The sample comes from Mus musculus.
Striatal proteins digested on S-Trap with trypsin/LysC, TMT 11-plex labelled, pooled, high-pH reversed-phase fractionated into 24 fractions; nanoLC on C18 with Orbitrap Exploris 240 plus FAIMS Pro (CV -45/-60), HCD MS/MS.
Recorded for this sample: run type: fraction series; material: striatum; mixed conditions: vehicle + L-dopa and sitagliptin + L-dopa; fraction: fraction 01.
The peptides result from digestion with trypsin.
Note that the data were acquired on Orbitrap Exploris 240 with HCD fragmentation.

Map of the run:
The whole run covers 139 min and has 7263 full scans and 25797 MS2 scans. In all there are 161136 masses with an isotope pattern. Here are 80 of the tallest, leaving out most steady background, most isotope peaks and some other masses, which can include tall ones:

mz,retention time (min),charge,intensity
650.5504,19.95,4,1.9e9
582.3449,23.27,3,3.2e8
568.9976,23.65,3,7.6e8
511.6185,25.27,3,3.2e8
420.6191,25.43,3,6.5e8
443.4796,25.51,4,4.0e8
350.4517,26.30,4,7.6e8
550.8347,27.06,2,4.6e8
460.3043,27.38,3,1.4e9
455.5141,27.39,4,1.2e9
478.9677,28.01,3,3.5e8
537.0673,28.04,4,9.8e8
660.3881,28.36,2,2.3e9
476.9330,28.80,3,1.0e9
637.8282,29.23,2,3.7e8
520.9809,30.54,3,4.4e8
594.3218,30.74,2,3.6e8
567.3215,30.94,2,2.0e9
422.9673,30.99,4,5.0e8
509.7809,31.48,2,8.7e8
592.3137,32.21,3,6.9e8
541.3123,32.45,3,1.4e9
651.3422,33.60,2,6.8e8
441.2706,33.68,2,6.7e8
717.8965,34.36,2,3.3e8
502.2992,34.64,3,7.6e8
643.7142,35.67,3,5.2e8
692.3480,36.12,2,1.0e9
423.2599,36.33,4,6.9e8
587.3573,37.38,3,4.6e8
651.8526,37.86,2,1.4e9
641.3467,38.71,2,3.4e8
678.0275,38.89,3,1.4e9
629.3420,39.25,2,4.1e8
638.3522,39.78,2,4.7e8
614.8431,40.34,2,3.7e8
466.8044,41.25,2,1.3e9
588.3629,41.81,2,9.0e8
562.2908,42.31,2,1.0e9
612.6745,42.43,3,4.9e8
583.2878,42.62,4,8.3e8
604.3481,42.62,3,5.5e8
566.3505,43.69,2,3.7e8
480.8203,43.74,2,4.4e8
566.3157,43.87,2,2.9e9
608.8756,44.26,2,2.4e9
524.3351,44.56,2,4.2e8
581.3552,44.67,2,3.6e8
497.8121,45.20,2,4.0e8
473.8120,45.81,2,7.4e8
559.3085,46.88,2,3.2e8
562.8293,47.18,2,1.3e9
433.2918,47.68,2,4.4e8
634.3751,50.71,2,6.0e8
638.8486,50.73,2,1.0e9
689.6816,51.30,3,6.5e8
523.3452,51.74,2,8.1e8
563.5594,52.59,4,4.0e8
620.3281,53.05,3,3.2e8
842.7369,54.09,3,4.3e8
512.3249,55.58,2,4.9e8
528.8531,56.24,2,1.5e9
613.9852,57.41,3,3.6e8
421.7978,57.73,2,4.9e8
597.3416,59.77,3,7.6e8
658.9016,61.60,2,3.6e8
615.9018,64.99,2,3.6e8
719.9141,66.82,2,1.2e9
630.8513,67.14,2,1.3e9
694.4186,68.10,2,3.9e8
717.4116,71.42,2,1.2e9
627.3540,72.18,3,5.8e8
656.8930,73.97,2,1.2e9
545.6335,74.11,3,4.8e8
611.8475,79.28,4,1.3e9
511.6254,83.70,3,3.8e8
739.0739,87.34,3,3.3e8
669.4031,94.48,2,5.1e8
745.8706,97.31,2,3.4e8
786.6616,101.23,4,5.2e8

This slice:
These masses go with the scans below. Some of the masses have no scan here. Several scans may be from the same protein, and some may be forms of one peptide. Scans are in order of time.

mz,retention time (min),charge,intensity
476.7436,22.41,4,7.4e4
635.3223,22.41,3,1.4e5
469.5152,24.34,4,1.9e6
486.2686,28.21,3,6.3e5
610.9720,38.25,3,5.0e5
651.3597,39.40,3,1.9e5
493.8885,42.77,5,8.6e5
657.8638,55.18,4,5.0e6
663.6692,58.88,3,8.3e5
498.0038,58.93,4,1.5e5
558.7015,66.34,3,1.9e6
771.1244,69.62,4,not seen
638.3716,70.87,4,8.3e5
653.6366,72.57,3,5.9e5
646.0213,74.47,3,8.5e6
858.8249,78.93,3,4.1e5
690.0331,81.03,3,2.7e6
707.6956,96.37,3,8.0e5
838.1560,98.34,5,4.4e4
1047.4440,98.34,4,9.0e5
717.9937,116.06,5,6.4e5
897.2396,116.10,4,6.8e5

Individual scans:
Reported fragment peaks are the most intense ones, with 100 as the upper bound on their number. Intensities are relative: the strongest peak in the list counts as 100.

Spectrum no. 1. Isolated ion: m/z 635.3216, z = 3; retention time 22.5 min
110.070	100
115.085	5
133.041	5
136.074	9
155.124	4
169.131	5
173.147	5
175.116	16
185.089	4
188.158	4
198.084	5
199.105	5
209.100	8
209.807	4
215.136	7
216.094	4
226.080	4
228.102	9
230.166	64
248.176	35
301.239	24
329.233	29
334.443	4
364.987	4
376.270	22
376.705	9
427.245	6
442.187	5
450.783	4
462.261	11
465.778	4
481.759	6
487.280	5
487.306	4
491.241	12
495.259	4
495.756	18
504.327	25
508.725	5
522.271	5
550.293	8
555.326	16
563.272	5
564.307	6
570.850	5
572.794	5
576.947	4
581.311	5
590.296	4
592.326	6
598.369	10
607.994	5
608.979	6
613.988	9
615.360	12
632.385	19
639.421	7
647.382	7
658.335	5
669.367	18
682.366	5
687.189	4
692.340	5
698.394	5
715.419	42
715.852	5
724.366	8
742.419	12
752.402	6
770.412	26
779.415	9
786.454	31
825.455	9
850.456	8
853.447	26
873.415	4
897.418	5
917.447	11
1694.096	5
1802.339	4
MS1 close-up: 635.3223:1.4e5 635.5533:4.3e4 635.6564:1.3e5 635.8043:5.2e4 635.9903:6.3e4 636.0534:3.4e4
Fragment ions: 376.27: y(1) +K(+229.16), 504.33: y(2) +Q, 632.39: y(3) +Q, 779.42: y(4) +M(+15.99), 850.46: y(5) +A, 329.23: b(1) +(+229.16)-V, 555.33: b(3) +PE, 669.37: b(4) +N, 770.41: b(5) +T, 917.45: b(6) +M(+15.99), 563.27: b(8)(2+) +HA, 487.31: y(2)-NH3, 615.36: y(3)-NH3, 715.42: y(4)-CH4SO, 786.45: y(5)-CH4SO, 752.40: b(5)-H2O, 853.45: b(6)-CH4SO, 301.24: a(1), 742.42: a(5), 613.99: parent-CH4SO(3+), 442.19: internal PENT, 110.07: immonium H, 230.17: tag ion
Sequence: (+229.16)-VPENTM(+15.99)HAM(+15.99)QQK(+229.16)
How sure: 0.99

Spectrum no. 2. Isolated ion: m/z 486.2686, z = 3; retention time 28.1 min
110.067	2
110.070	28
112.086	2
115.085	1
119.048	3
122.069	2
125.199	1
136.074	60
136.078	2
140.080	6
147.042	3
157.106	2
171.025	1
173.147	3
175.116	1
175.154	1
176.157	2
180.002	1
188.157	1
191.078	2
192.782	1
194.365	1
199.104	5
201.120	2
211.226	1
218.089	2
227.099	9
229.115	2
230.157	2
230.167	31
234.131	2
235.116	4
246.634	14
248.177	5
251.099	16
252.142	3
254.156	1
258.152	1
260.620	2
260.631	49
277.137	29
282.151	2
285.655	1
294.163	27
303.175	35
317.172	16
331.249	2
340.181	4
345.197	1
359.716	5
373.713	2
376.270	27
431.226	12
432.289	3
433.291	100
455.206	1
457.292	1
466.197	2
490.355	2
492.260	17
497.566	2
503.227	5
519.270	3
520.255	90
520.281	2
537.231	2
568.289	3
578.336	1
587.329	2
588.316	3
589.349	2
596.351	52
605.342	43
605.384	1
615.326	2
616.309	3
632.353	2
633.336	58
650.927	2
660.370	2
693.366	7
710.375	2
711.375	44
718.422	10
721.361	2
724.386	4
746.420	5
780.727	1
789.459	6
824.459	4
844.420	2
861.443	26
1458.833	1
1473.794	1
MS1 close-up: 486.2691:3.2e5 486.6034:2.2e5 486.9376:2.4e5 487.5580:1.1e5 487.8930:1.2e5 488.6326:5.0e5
Fragment ions: 376.27: y(1) +K(+229.16), 433.29: y(2) +G, 596.35: y(3) +Y, 711.38: y(4) +D, 824.46: y(5) +I, 660.37: y(9)(2+), 294.16: b(2) +HR, 520.26: b(4) +PE, 260.63: b(4)(2+), 633.34: b(5) +L, 317.17: b(5)(2+), 746.42: b(6) +I, 373.71: b(6)(2+), 861.44: b(7) +D, 431.23: b(7)(2+), 693.37: y(4)-H2O, 277.14: b(2)-NH3, 503.23: b(4)-NH3, 615.33: b(5)-H2O, 616.31: b(5)-NH3, 844.42: b(7)-NH3, 492.26: a(4), 605.34: a(5), 718.42: a(6), 199.10: internal PE-CO, 201.12: internal ID-CO, 227.10: internal PE, 229.12: internal ID, 254.16: internal RP, 340.18: internal PEL, 568.29: internal PELID, 110.07: immonium H, 112.09: immonium R-NH3, 136.07: immonium Y, 230.17: tag ion
Sequence: HRPELIDYGK(+229.16)
How sure: 0.99

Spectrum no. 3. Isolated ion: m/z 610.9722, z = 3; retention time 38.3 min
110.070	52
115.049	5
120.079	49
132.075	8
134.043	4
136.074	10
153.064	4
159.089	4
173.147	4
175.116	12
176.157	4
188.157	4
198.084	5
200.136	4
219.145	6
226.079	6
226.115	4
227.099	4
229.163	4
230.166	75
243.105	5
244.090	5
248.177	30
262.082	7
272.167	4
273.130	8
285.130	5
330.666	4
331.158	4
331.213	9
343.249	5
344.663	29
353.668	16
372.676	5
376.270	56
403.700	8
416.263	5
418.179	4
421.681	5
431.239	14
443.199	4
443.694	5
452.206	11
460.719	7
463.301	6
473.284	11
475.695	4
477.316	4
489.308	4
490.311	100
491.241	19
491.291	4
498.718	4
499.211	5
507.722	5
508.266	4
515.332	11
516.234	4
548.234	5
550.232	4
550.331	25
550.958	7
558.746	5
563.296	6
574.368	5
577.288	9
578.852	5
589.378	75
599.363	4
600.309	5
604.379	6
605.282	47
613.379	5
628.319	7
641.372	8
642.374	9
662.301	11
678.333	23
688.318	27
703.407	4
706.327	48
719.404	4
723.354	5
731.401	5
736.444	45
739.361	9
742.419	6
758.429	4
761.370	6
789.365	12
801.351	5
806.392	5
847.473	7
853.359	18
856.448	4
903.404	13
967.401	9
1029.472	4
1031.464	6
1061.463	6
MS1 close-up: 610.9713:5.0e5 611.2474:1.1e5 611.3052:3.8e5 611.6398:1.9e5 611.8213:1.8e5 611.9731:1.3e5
Fragment ions: 376.27: y(1) +K(+229.16), 490.31: y(2) +N, 589.38: y(3) +V, 736.44: y(4) +F, 563.30: y(7)(2+) +M(+15.99)NQ, 331.21: b(1) +(+229.16)-T, 491.24: b(2) +C(+57.02), 605.28: b(3) +N, 706.33: b(4) +T, 853.36: b(5) +M(+15.99), 967.40: b(6) +N, 473.28: y(2)-NH3, 847.47: y(5)-NH3, 688.32: b(4)-H2O, 789.37: b(5)-CH4SO, 903.40: b(6)-CH4SO, 1031.46: b(7)-CH4SO, 577.29: a(3), 678.33: a(4), 243.11: internal NQ, 262.08: internal M(+15.99)N, 120.08: immonium F, 230.17: tag ion
Sequence: (+229.16)-TC(+57.02)NTM(+15.99)NQFVNK(+229.16)
How sure: 0.99

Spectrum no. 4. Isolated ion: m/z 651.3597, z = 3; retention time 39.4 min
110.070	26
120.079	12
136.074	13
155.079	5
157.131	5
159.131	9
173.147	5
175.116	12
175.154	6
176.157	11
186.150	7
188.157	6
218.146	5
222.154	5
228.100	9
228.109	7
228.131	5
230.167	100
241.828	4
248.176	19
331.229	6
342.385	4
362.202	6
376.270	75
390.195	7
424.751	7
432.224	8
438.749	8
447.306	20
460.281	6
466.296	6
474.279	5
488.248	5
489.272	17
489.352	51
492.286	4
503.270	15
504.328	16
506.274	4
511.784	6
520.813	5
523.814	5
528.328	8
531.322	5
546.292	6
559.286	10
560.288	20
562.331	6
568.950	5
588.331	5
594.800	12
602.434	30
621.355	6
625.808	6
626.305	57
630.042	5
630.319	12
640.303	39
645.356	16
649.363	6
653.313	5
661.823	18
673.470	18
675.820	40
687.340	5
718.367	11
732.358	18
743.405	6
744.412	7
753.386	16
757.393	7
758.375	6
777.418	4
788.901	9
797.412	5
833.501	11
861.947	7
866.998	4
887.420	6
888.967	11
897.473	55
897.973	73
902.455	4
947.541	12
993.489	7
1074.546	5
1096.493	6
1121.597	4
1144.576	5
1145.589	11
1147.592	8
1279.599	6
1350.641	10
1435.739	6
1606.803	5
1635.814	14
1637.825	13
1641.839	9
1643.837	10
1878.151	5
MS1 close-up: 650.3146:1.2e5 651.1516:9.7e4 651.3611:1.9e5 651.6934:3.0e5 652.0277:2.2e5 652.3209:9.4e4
Fragment ions: 376.27: y(1) +K(+229.16), 489.35: y(2) +L, 602.43: y(3) +I, 673.47: y(4) +A, 833.50: y(5) +C(+57.02), 947.54: y(6) +N, 390.20: b(1) +(+229.16)-C(+57.02), 438.75: b(3)(2+) +K(+229.16)E, 503.27: b(4)(2+) +E, 560.29: b(5)(2+) +N, 1279.60: b(6) +C(+57.02), 640.30: b(6)(2+), 1350.64: b(7) +A, 675.82: b(7)(2+), 732.36: b(8)(2+) +I, 788.90: b(9)(2+) +L, 594.80: y(8)-NH3(2+), 362.20: a(1), 645.36: parent-H2O(3+), 230.17: tag ion
Sequence: (+229.16)-C(+57.02)K(+229.16)EENC(+57.02)AILK(+229.16)
How sure: 0.99

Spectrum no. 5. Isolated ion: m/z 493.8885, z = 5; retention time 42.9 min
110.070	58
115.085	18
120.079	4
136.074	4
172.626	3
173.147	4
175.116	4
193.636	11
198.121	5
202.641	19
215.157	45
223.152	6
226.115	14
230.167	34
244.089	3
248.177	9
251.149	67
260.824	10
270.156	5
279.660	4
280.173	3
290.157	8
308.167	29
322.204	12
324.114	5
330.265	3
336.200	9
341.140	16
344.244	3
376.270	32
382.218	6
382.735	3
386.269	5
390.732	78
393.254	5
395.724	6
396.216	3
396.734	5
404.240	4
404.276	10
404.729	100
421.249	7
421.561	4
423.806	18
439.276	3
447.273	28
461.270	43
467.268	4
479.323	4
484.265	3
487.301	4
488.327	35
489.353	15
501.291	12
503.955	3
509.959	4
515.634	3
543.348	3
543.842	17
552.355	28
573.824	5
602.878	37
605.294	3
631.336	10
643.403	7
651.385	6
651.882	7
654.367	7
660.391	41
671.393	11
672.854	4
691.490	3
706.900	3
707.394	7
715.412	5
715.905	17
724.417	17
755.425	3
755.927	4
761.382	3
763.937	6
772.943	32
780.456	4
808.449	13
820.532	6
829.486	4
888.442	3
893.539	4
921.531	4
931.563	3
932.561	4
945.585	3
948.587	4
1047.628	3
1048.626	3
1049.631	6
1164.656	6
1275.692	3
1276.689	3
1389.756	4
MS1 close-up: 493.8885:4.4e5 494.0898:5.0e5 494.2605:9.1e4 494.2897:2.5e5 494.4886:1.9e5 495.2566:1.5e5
Fragment ions: 376.27: y(1) +K(+229.16), 489.35: y(2) +I, 423.81: y(3)(2+) +K(+229.16), 488.33: y(4)(2+) +E, 552.36: y(5)(2+) +Q, 602.88: y(6)(2+) +T, 660.39: y(7)(2+) +D, 724.42: y(8)(2+) +Q, 772.94: y(9)(2+) +P, 515.63: y(9)(3+), 829.49: y(10)(2+) +L, 386.27: b(1) +(+229.16)-R, 193.64: b(1)(2+), 501.29: b(2) +N(+0.98), 251.15: b(2)(2+), 279.66: b(3)(2+) +G, 671.39: b(4) +L, 336.20: b(4)(2+), 808.45: b(5) +H, 404.73: b(5)(2+), 270.16: b(5)(3+), 921.53: b(6) +L, 461.27: b(6)(2+), 573.82: b(8)(2+) +PQ, 631.34: b(9)(2+) +D, 479.32: y(4)-H2O(2+), 543.35: y(5)-H2O(2+), 543.84: y(5)-NH3(2+), 651.39: y(7)-H2O(2+), 651.88: y(7)-NH3(2+), 715.41: y(8)-H2O(2+), 715.91: y(8)-NH3(2+), 763.94: y(9)-H2O(2+), 484.27: b(2)-NH3, 654.37: b(4)-NH3, 395.72: b(5)-H2O(2+), 396.22: b(5)-NH3(2+), 672.85: b(10)-H2O(2+), 643.40: a(4), 780.46: a(5), 893.54: a(6), 198.12: internal PQ-CO, 226.12: internal PQ, 244.09: internal QD, 308.17: internal GLH, 341.14: internal PQD, 421.25: internal GLHL, 487.30: internal EK(+229.16), 110.07: immonium H, 230.17: tag ion
Sequence: (+229.16)-RN(+0.98)GLHLPQDTQEK(+229.16)IK(+229.16)
How sure: 0.99

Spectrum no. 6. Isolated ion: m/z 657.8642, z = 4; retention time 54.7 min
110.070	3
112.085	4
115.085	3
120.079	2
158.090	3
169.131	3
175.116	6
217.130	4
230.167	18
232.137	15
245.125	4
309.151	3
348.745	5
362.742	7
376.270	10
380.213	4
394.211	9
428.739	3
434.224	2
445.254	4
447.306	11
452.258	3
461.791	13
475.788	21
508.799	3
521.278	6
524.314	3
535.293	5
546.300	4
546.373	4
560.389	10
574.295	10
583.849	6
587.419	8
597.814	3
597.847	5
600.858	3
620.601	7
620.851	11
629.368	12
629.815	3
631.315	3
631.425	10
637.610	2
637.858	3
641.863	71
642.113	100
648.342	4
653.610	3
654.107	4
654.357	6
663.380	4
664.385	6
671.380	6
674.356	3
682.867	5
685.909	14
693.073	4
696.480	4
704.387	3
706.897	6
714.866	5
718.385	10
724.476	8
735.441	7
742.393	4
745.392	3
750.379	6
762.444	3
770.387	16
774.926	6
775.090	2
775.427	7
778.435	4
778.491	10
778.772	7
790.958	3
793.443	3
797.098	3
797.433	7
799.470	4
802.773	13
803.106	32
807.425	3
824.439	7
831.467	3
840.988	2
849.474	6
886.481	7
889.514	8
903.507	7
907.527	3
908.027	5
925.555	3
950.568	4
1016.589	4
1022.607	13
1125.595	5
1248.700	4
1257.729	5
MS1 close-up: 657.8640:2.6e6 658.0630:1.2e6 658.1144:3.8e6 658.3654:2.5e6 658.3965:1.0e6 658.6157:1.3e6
Fragment ions: 175.12: y(1) +R, 232.14: y(2) +G, 903.51: y(6), 452.26: y(6)(2+), 1016.59: y(7) +I, 508.80: y(7)(2+), 600.86: y(9)(2+) +AL, 1257.73: y(10) +G, 629.37: y(10)(2+), 685.91: y(11)(2+) +I, 735.44: y(12)(2+) +V, 799.47: y(13)(2+) +Q, 445.25: b(2) +(+229.16)-SQ, 574.30: b(3) +E, 631.32: b(4) +G, 394.21: b(5)(2+) +R, 629.82: b(9)(2+), 714.87: b(11)(2+) +IG, 750.38: b(12)(2+) +A, 158.09: y(1)-NH3, 886.48: y(6)-NH3, 620.85: y(10)-NH3(2+), 790.96: y(13)-NH3(2+), 770.39: b(5)-NH3, 434.22: b(6)-NH3(2+), 546.30: a(3), 641.86: parent-CH4SO(4+), 653.61: parent-NH3(4+), 112.09: immonium R-NH3, 230.17: tag ion, 642.11: parent-CH4SO(4+) M+1
Sequence: (+229.16)-SQEGRPM(+15.99)QVIGALIGK(+229.16)QEGR
How sure: 0.99

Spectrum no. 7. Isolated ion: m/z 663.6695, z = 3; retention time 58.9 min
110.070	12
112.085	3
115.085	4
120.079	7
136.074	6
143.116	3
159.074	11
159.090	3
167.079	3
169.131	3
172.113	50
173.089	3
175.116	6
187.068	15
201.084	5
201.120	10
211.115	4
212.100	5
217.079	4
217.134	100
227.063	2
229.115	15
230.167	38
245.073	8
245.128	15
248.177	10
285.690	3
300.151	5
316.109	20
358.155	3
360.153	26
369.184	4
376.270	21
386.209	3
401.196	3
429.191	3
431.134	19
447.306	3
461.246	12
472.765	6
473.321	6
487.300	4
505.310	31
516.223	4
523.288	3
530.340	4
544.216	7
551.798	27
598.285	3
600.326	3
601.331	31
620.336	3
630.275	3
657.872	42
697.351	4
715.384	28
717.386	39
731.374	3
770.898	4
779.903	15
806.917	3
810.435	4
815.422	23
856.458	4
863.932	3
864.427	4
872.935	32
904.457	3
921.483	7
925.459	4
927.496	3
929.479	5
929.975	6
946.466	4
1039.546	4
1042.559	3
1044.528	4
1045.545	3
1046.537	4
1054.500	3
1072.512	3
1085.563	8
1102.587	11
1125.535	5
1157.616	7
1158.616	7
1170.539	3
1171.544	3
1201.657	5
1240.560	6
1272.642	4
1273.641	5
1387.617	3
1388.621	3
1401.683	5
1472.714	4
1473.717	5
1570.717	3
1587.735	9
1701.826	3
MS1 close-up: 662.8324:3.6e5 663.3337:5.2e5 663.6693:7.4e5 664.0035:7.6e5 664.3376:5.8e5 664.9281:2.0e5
Fragment ions: 376.27: y(1) +K(+229.16), 505.31: y(2) +E, 620.34: y(3) +D, 717.39: y(4) +P, 472.77: y(6)(2+) +AR, 523.29: y(7)(2+) +T, 1102.59: y(8) +G, 551.80: y(8)(2+), 1201.66: y(9) +V, 601.33: y(9)(2+), 657.87: y(10)(2+) +I, 715.38: y(11)(2+) +D, 779.90: y(12)(2+) +E, 815.42: y(13)(2+) +A, 872.94: y(14)(2+) +D, 929.48: y(15)(2+) +L, 245.13: b(2) +ML, 360.15: b(3) +D, 487.30: y(2)-H2O, 856.46: y(5)-NH3, 927.50: y(6)-NH3, 1085.56: y(8)-NH3, 770.90: y(12)-H2O(2+), 806.92: y(13)-NH3(2+), 863.93: y(14)-H2O(2+), 864.43: y(14)-NH3(2+), 217.13: a(2), 159.07: internal GT, 173.09: internal TA, 187.07: internal DA, 201.08: internal AE, 201.12: internal LD-CO, 217.08: internal ED-CO, 227.06: internal ED-H2O, 229.12: internal LD, 245.07: internal ED, 300.15: internal LDA, 316.11: internal DAE, 358.16: internal EDI, 369.18: internal RPD, 386.21: internal GTAR, 429.19: internal LDAE, 431.13: internal DAED, 112.09: immonium R-NH3, 230.17: tag ion, 929.98: y(15)(2+) M+1
Sequence: MLDAEDIVGTARPDEK(+229.16)
How sure: 0.99

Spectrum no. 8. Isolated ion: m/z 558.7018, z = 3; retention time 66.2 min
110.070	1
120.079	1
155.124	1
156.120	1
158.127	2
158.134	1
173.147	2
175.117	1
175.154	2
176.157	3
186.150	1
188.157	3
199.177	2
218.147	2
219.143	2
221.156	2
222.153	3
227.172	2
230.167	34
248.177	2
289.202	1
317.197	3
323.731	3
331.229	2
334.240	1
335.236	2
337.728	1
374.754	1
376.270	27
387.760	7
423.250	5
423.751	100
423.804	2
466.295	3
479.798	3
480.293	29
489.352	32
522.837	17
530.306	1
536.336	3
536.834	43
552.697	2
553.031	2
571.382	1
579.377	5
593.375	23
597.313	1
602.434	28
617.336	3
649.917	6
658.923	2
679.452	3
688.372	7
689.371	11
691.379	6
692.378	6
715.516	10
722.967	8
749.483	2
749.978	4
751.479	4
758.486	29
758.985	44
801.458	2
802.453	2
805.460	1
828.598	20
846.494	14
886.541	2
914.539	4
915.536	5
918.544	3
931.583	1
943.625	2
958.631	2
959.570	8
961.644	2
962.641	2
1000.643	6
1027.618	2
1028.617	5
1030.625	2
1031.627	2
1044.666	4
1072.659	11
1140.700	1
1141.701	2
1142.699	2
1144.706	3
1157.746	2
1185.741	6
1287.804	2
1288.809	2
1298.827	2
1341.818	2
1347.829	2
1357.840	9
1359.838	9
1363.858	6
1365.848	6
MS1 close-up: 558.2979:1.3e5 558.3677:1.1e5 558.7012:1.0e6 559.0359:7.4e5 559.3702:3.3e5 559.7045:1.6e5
Fragment ions: 376.27: y(1) +K(+229.16), 489.35: y(2) +L, 602.43: y(3) +L, 715.52: y(4) +L, 828.60: y(5) +L, 943.63: y(6) +D, 1000.64: y(7) +G, 679.45: y(8)(2+) +K(+229.16), 317.20: b(1) +(+229.16)-S, 337.73: b(2)(2+) +K(+229.16), 846.49: b(4) +GD, 423.75: b(4)(2+), 959.57: b(5) +L, 480.29: b(5)(2+), 1072.66: b(6) +L, 536.83: b(6)(2+), 1185.74: b(7) +L, 593.38: b(7)(2+), 1298.83: b(8) +L, 649.92: b(8)(2+), 289.20: a(1), 931.58: a(5), 1044.67: a(6), 1157.75: a(7), 552.70: parent-H2O(3+), 553.03: parent-NH3(3+), 199.18: internal LL-CO, 227.17: internal LL, 530.31: internal K(+229.16)GD, 230.17: tag ion
Sequence: (+229.16)-SK(+229.16)GDLLLLK(+229.16)
How sure: 0.99

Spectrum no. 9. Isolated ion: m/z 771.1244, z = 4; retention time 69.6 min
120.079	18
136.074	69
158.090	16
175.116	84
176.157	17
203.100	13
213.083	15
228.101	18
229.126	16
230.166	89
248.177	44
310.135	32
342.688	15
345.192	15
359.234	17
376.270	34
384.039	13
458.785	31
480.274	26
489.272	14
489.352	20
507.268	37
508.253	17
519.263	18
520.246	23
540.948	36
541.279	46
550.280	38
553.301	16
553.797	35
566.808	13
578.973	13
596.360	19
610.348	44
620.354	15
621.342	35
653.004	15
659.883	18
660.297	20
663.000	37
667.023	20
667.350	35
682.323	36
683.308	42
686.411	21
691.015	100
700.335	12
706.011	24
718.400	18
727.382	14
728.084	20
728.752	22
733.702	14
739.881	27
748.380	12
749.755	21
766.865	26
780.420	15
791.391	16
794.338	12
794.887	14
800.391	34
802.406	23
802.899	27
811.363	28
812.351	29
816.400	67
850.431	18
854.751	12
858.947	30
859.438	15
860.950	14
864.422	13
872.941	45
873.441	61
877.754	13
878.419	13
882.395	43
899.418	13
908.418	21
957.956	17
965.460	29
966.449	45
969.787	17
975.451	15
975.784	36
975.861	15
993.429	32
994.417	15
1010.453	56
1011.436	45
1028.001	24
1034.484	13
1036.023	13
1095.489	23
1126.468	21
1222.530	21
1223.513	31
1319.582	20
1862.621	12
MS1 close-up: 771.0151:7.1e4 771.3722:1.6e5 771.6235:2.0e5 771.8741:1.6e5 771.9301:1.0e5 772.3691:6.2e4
Fragment ions: 175.12: y(1) +R, 359.23: y(3) +IA, 519.26: y(4) +C(+57.02), 682.32: y(5) +Y, 811.36: y(6) +E, 882.40: y(7) +A, 1010.45: y(8) +Q, 1222.53: y(10) +PD, 1319.58: y(11) +P, 660.30: y(11)(2+), 663.00: y(16)(3+), 706.01: y(17)(3+) +E, 345.19: b(1) +(+229.16)-N(+0.98), 508.25: b(2) +Y, 966.45: b(6), 1095.49: b(7) +E, 653.00: b(14)(3+), 908.42: b(20)(3+), 969.79: b(22)(3+) +IA, 158.09: y(1)-NH3, 229.13: y(2)-NH3, 794.34: y(6)-NH3, 993.43: y(8)-NH3, 816.40: b(11)-H2O(2+), 872.94: b(12)-H2O(2+), 873.44: b(12)-NH3(2+), 1028.00: b(15)-NH3(2+), 766.87: parent-NH3(4+), 310.14: internal PPD, 136.07: immonium Y, 230.17: tag ion
Sequence: (+229.16)-N(+0.98)YITEDELRRELPPDQAEYC(+57.02)IAR
How sure: 0.95

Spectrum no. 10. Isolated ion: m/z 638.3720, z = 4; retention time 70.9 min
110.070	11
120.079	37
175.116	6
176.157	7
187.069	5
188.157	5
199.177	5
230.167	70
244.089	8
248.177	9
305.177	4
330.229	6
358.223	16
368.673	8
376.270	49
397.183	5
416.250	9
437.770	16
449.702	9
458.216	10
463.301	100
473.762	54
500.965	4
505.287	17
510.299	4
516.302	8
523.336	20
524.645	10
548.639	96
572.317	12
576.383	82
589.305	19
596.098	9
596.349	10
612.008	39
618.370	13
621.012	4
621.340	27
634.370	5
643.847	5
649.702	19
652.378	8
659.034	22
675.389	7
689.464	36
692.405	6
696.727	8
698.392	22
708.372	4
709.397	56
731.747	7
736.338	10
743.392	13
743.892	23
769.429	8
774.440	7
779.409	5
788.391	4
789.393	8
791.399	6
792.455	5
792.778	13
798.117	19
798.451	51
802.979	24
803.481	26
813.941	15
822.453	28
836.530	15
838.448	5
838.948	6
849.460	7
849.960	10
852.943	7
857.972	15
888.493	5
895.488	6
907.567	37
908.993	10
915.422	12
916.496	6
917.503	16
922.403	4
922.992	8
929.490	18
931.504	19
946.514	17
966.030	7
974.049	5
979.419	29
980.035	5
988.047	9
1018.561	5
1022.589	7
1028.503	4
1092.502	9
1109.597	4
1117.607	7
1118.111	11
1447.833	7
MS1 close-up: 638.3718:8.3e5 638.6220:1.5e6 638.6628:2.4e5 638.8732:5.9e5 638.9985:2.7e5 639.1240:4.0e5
Fragment ions: 376.27: y(1) +K(+229.16), 463.30: y(2) +S, 576.38: y(3) +L, 689.46: y(4) +L, 836.53: y(5) +F, 907.57: y(6) +A, 1022.59: y(7) +D, 802.98: y(10)(2+) +PK(+229.16)Q, 731.75: y(15)(3+), 358.22: b(1) +(+229.16)-Q, 505.29: b(2) +F, 618.37: b(3) +L, 675.39: b(4) +G, 416.25: b(5)(2+) +R, 946.51: b(6) +D, 473.76: b(6)(2+), 510.30: b(9)(3+) +PK(+229.16)Q, 822.45: b(10)(2+) +D, 548.64: b(10)(3+), 857.97: b(11)(2+) +A, 572.32: b(11)(3+), 931.50: b(12)(2+) +F, 621.34: b(12)(3+), 988.05: b(13)(2+) +L, 659.03: b(13)(3+), 696.73: b(14)(3+) +L, 929.49: b(6)-NH3, 692.41: b(8)-NH3(2+), 813.94: b(10)-NH3(2+), 849.46: b(11)-NH3(2+), 922.99: b(12)-NH3(2+), 330.23: a(1), 187.07: internal DA, 244.09: internal QD, 698.39: internal DPK(+229.16)Q, 769.43: internal PK(+229.16)QDA, 916.50: internal PK(+229.16)QDAF, 120.08: immonium F, 230.17: tag ion, 803.48: y(10)(2+) M+1, 849.96: b(11)-NH3(2+) M+1
Sequence: (+229.16)-QFLGRDPK(+229.16)QDAFLLSK(+229.16)
How sure: 0.99

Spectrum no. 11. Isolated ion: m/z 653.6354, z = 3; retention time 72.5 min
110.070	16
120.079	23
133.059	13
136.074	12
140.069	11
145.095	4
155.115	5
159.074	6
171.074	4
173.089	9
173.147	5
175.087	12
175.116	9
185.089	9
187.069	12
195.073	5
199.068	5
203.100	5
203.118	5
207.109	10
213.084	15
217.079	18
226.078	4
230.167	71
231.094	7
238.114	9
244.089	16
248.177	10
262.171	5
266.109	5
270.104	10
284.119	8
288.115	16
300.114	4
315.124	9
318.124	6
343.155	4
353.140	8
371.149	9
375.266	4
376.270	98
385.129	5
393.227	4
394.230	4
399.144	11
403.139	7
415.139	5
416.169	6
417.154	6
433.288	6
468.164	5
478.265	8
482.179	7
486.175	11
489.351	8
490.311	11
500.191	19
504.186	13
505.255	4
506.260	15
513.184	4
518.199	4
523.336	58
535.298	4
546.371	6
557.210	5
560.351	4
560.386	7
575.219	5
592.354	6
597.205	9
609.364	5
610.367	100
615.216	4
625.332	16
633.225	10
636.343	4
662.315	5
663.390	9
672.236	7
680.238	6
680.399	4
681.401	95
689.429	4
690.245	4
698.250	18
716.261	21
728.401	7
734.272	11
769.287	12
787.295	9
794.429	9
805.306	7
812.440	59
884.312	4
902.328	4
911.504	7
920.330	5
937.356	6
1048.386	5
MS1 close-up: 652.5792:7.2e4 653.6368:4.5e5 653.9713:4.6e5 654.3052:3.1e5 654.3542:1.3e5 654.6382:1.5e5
Fragment ions: 376.27: y(1) +K(+229.16), 523.34: y(2) +F, 262.17: y(2)(2+), 610.37: y(3) +S, 681.40: y(4) +A, 812.44: y(5) +M, 911.50: y(6) +V, 231.09: b(2) +ET, 417.15: b(4) +AD, 518.20: b(5) +T, 633.23: b(6) +D, 734.27: b(7) +T, 805.31: b(8) +A, 920.33: b(9) +D, 1048.39: b(10) +Q, 592.35: y(3)-H2O, 663.39: y(4)-H2O, 794.43: y(5)-H2O, 213.08: b(2)-H2O, 284.12: b(3)-H2O, 399.14: b(4)-H2O, 500.19: b(5)-H2O, 615.22: b(6)-H2O, 716.26: b(7)-H2O, 787.30: b(8)-H2O, 902.33: b(9)-H2O, 203.10: a(2), 145.10: internal TA-CO, 159.07: internal AS, 173.09: internal TA, 187.07: internal AD, 199.07: internal DT-H2O, 217.08: internal DT, 244.09: internal DQ, 270.10: internal TAD-H2O, 288.12: internal TAD, 300.11: internal TDT-H2O, 315.12: internal ADQ, 318.12: internal TDT, 343.16: internal DQV, 403.14: internal ADTD, 416.17: internal TADQ, 120.08: immonium F, 230.17: tag ion
Sequence: ETADTDTADQVMASFK(+229.16)
How sure: 0.99

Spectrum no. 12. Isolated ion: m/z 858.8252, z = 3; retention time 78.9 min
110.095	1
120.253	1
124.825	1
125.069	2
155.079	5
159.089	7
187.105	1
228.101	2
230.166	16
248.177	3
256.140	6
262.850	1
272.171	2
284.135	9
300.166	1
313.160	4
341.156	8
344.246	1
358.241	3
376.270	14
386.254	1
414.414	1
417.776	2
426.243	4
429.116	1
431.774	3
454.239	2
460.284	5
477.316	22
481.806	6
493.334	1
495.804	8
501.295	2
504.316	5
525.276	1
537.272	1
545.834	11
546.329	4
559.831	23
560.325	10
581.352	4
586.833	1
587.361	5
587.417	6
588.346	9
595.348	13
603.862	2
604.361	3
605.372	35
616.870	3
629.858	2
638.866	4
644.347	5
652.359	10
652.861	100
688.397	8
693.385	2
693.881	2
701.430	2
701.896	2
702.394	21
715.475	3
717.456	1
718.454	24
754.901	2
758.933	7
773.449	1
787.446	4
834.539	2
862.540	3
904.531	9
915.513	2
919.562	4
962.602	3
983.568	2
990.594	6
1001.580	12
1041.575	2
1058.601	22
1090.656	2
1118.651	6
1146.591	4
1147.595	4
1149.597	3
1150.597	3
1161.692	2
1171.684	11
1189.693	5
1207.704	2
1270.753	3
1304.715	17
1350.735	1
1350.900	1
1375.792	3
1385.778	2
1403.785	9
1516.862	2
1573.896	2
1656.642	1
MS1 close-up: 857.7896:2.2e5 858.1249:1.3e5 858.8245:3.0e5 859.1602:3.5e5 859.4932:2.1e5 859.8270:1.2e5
Fragment ions: 376.27: y(1) +K(+229.16), 477.32: y(2) +T, 605.37: y(3) +Q, 718.45: y(4) +I, 904.53: y(5) +W, 1001.58: y(6) +P, 501.30: y(6)(2+), 1058.60: y(7) +G, 1171.68: y(8) +I, 1270.75: y(9) +V, 1385.78: y(10) +N(+0.98), 587.42: b(1) +(+229.16)-K(+229.16), 715.48: b(2) +Q, 358.24: b(2)(2+), 862.54: b(3) +F, 431.77: b(3)(2+), 919.56: b(4) +G, 460.28: b(4)(2+), 990.59: b(5) +A, 495.80: b(5)(2+), 1118.65: b(6) +Q, 559.83: b(6)(2+), 1189.69: b(7) +A, 595.35: b(7)(2+), 1304.72: b(8) +N(+0.98), 652.86: b(8)(2+), 1403.79: b(9) +V, 702.39: b(9)(2+), 1516.86: b(10) +I, 758.93: b(10)(2+), 1573.90: b(11) +G, 787.45: b(11)(2+), 587.36: y(3)-H2O, 588.35: y(3)-NH3, 701.43: y(4)-NH3, 983.57: y(6)-H2O, 1041.58: y(7)-NH3, 586.83: b(7)-NH3(2+), 644.35: b(8)-NH3(2+), 693.88: b(9)-NH3(2+), 834.54: a(3), 962.60: a(5), 1090.66: a(6), 1161.69: a(7), 1375.79: a(9), 155.08: internal GP, 256.14: internal PW-CO, 272.17: internal WI-CO, 284.14: internal PW, 300.17: internal WI, 341.16: internal GPW, 454.24: internal IGPW, 525.28: internal PWIQ, 159.09: immonium W, 230.17: tag ion
Sequence: (+229.16)-K(+229.16)QFGAQAN(+0.98)VIGPWIQTK(+229.16)
How sure: 0.99

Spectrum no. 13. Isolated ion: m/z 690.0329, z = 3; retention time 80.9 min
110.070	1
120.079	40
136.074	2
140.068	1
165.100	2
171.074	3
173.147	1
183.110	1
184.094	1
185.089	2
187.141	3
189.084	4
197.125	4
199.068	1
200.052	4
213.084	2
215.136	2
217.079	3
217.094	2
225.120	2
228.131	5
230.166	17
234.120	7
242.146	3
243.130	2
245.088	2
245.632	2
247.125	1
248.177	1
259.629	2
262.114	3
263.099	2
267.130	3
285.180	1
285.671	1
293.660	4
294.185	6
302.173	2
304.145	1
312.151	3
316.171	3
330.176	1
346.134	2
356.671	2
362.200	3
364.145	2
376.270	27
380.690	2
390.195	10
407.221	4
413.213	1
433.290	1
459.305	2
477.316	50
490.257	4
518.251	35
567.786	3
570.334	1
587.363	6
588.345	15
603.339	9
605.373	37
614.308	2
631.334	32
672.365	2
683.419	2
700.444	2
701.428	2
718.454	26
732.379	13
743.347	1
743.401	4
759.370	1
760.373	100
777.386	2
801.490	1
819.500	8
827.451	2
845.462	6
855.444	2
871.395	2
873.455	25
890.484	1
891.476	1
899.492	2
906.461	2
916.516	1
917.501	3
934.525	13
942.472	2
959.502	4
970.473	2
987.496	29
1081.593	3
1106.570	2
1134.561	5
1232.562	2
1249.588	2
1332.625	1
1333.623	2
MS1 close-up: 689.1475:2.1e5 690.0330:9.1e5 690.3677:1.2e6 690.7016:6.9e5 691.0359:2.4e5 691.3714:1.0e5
Fragment ions: 376.27: y(1) +K(+229.16), 477.32: y(2) +T, 605.37: y(3) +Q, 718.45: y(4) +L, 819.50: y(5) +T, 934.53: y(6) +N(+0.98), 1081.59: y(7) +F, 390.20: b(1) +(+229.16)-C(+57.02), 518.25: b(2) +Q, 631.33: b(3) +L, 760.37: b(4) +E, 873.46: b(5) +I, 987.50: b(6) +N, 1134.56: b(7) +F, 1249.59: b(8) +N(+0.98), 459.31: y(2)-H2O, 587.36: y(3)-H2O, 588.35: y(3)-NH3, 294.19: y(3)-H2O(2+), 700.44: y(4)-H2O, 701.43: y(4)-NH3, 801.49: y(5)-H2O, 916.52: y(6)-H2O, 917.50: y(6)-NH3, 614.31: b(3)-NH3, 743.35: b(4)-NH3, 855.44: b(5)-H2O, 970.47: b(6)-NH3, 1232.56: b(8)-NH3, 1332.63: b(9)-H2O, 362.20: a(1), 490.26: a(2), 603.34: a(3), 732.38: a(4), 845.46: a(5), 959.50: a(6), 1106.57: a(7), 187.14: internal TL-CO, 189.08: internal N(+0.98)T-CO, 197.13: internal TL-H2O, 199.07: internal N(+0.98)T-H2O, 215.14: internal TL, 217.08: internal N(+0.98)T, 225.12: internal LE-H2O, 228.13: internal IN, 234.12: internal NF-CO, 242.15: internal QL, 243.13: internal LE, 262.11: internal NF, 263.10: internal FN(+0.98), 346.13: internal FN(+0.98)T-H2O, 364.15: internal FN(+0.98)T, 120.08: immonium F, 230.17: tag ion, 1333.62: b(9)-H2O M+1
Sequence: (+229.16)-C(+57.02)QLEINFN(+0.98)TLQTK(+229.16)
How sure: 0.99

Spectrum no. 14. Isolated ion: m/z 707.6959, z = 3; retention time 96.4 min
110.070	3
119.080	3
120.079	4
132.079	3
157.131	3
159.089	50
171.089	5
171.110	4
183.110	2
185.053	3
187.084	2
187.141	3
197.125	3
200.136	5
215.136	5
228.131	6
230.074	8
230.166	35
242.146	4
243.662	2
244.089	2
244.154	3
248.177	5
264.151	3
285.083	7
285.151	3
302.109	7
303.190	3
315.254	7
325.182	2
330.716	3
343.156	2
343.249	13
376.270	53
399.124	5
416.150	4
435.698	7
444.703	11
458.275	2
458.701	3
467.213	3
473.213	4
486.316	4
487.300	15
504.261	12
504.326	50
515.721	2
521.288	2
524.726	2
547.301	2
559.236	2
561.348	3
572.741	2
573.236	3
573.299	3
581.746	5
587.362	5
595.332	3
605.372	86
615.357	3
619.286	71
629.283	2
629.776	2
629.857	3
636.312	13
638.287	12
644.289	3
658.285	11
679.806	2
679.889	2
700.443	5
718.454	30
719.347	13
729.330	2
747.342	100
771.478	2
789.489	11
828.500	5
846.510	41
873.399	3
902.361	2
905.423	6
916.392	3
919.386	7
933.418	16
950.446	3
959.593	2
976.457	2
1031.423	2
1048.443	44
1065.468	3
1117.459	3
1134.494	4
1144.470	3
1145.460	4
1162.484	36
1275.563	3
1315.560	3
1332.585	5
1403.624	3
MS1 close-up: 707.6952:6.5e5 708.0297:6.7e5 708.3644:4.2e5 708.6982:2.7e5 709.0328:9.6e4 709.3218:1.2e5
Fragment ions: nothing assigned
Sequence: not identified

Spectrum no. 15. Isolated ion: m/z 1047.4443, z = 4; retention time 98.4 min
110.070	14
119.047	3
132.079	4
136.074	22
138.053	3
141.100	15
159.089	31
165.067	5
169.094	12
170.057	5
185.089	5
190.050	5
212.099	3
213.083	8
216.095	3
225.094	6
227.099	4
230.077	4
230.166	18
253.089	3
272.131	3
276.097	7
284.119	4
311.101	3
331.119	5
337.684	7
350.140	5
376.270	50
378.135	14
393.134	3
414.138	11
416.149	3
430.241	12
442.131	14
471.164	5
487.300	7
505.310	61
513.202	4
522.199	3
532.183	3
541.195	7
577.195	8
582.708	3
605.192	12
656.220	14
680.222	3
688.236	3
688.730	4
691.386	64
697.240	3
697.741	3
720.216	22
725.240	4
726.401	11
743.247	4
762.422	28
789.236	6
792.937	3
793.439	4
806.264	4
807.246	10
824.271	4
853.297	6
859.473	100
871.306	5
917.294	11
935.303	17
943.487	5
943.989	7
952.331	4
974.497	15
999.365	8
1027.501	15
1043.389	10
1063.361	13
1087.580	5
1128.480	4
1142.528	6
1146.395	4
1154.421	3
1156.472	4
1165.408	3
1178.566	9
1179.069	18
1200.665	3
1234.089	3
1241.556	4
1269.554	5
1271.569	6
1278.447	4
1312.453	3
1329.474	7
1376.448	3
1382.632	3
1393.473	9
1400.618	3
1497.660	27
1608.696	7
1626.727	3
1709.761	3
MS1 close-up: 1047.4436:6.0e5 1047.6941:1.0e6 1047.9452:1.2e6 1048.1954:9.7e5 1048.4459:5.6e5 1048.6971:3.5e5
Fragment ions: 376.27: y(1) +K(+229.16), 505.31: y(2) +E, 691.39: y(3) +W, 762.42: y(4) +A, 859.47: y(5) +P, 430.24: y(5)(2+), 974.50: y(6) +D, 1087.58: y(7) +L, 1200.67: y(8) +L, 792.94: y(11)(2+) +RDL, 943.49: y(13)(2+) +WD, 1178.57: y(17)(2+), 1626.73: y(24)(2+), 190.05: b(1) +(+42.01)-M(+15.99), 442.13: b(3) +DH, 605.19: b(4) +Y, 720.22: b(5) +D, 807.25: b(6) +S, 935.30: b(7) +Q, 1063.36: b(8) +Q, 532.18: b(8)(2+), 582.71: b(9)(2+) +T, 1278.45: b(10) +N, 1393.47: b(11) +D, 697.24: b(11)(2+), 487.30: y(2)-H2O, 337.68: y(3)-NH3(2+), 1234.09: y(18)-NH3(2+), 378.14: b(3)-CH4SO, 541.20: b(4)-CH4SO, 656.22: b(5)-CH4SO, 743.25: b(6)-CH4SO, 789.24: b(6)-H2O, 871.31: b(7)-CH4SO, 917.29: b(7)-H2O, 999.37: b(8)-CH4SO, 1146.40: b(9)-H2O, 1329.47: b(11)-CH4SO, 1376.45: b(11)-NH3, 688.24: b(11)-H2O(2+), 688.73: b(11)-NH3(2+), 414.14: a(3), 577.20: a(4), 141.10: internal PA-CO, 169.09: internal PA, 185.09: internal DP-CO, 213.08: internal DP, 216.10: internal SQ, 225.09: internal DH-CO, 227.10: internal PE, 253.09: internal DH, 272.13: internal DR, 276.10: internal M(+15.99)Q, 284.12: internal DPA, 311.10: internal YM(+15.99), 331.12: internal DSQ, 393.13: internal NDY, 416.15: internal DHY, 471.16: internal PEED, 110.07: immonium H, 136.07: immonium Y, 159.09: immonium W, 230.17: tag ion, 697.74: b(11)(2+) M+1, 793.44: y(11)(2+) M+1, 943.99: y(13)(2+) M+1, 1179.07: y(17)(2+) M+1
Sequence: (+42.01)-M(+15.99)DHYDSQQTNDYM(+15.99)QPEEDWDRDLLLDPAWEK(+229.16)
How sure: 0.99

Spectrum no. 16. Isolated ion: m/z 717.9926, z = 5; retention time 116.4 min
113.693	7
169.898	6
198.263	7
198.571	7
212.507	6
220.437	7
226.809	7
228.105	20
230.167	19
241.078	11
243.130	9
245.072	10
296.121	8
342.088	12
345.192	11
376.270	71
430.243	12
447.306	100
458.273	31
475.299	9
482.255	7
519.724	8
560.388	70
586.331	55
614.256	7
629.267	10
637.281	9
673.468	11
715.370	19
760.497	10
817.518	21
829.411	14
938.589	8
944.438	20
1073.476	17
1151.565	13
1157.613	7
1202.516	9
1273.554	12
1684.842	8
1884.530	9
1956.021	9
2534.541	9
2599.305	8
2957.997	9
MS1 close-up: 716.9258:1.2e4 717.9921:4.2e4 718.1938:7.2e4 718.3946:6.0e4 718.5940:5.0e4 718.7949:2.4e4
Fragment ions: 376.27: y(1) +K(+229.16), 447.31: y(2) +A, 560.39: y(3) +L, 673.47: y(4) +L, 760.50: y(5) +S, 817.52: y(6) +G, 345.19: b(1) +(+229.16)-D, 458.27: b(2) +I, 586.33: b(3) +Q, 715.37: b(4) +E, 829.41: b(5) +N, 944.44: b(6) +D, 1073.48: b(7) +E, 1202.52: b(8) +E, 1273.55: b(9) +A, 243.13: internal LE, 245.07: internal DE, 230.17: tag ion
Sequence: (+229.16)-DIQENDEEAVQVK(+229.16)EQSILELGSLLAK(+229.16)
How sure: 0.99

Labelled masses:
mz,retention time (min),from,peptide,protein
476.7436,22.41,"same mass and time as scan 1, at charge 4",(+229.16)-VPENTM(+15.99)HAM(+15.99)QQK(+229.16),Actn1
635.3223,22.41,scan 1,(+229.16)-VPENTM(+15.99)HAM(+15.99)QQK(+229.16),Actn1
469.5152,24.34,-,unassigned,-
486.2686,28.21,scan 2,HRPELIDYGK(+229.16),Actn1
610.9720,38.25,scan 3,(+229.16)-TC(+57.02)NTM(+15.99)NQFVNK(+229.16),Cops6
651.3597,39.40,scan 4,(+229.16)-C(+57.02)K(+229.16)EENC(+57.02)AILK(+229.16),Thop1
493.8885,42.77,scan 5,(+229.16)-RN(+0.98)GLHLPQDTQEK(+229.16)IK(+229.16),Thop1
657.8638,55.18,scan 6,(+229.16)-SQEGRPM(+15.99)QVIGALIGK(+229.16)QEGR,Cops6
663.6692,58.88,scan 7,MLDAEDIVGTARPDEK(+229.16),Actn1
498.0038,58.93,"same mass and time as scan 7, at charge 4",MLDAEDIVGTARPDEK(+229.16),Actn1
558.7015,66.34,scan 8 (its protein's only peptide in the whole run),(+229.16)-SK(+229.16)GDLLLLK(+229.16),Gtf3c2 (rests on one peptide)
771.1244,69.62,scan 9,(+229.16)-N(+0.98)YITEDELRRELPPDQAEYC(+57.02)IAR,Actn1
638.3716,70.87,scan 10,(+229.16)-QFLGRDPK(+229.16)QDAFLLSK(+229.16),Thop1
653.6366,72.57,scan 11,ETADTDTADQVMASFK(+229.16),Actn1
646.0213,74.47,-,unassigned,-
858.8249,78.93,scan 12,(+229.16)-K(+229.16)QFGAQAN(+0.98)VIGPWIQTK(+229.16),Actn1
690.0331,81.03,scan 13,(+229.16)-C(+57.02)QLEINFN(+0.98)TLQTK(+229.16),Actn1 (or a close relative)
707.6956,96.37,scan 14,unassigned,-
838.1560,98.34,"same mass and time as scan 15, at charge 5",(+42.01)-M(+15.99)DHYDSQQTNDYM(+15.99)QPEEDWDRDLLLDPAWEK(+229.16),Actn1
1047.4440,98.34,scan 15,(+42.01)-M(+15.99)DHYDSQQTNDYM(+15.99)QPEEDWDRDLLLDPAWEK(+229.16),Actn1
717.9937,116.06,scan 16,(+229.16)-DIQENDEEAVQVK(+229.16)EQSILELGSLLAK(+229.16),Psmd11
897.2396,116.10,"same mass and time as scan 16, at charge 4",(+229.16)-DIQENDEEAVQVK(+229.16)EQSILELGSLLAK(+229.16),Psmd11

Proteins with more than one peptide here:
- Scans 1, 2, 7, 9, 11, 12, 13 and 15: 8 peptides of Alpha-actinin-1 (Actn1, Q7TPR4). These scans cover residues 1-31, 186-195, 221-236, 301-312, 332-344, 633-649, 819-834 and 841-863 of its 892 residues. 1 of the peptides could also come from a close relative.
- Scans 3 and 6: 2 peptides of COP9 signalosome complex subunit 6 (Cops6, O88545). These scans cover residues 57-76 and 295-305 of its 324 residues.
- Scans 4, 5 and 10: 3 peptides of Thimet oligopeptidase (Thop1, Q8C1A5). These scans cover residues 151-165, 248-257 and 660-675 of its 687 residues.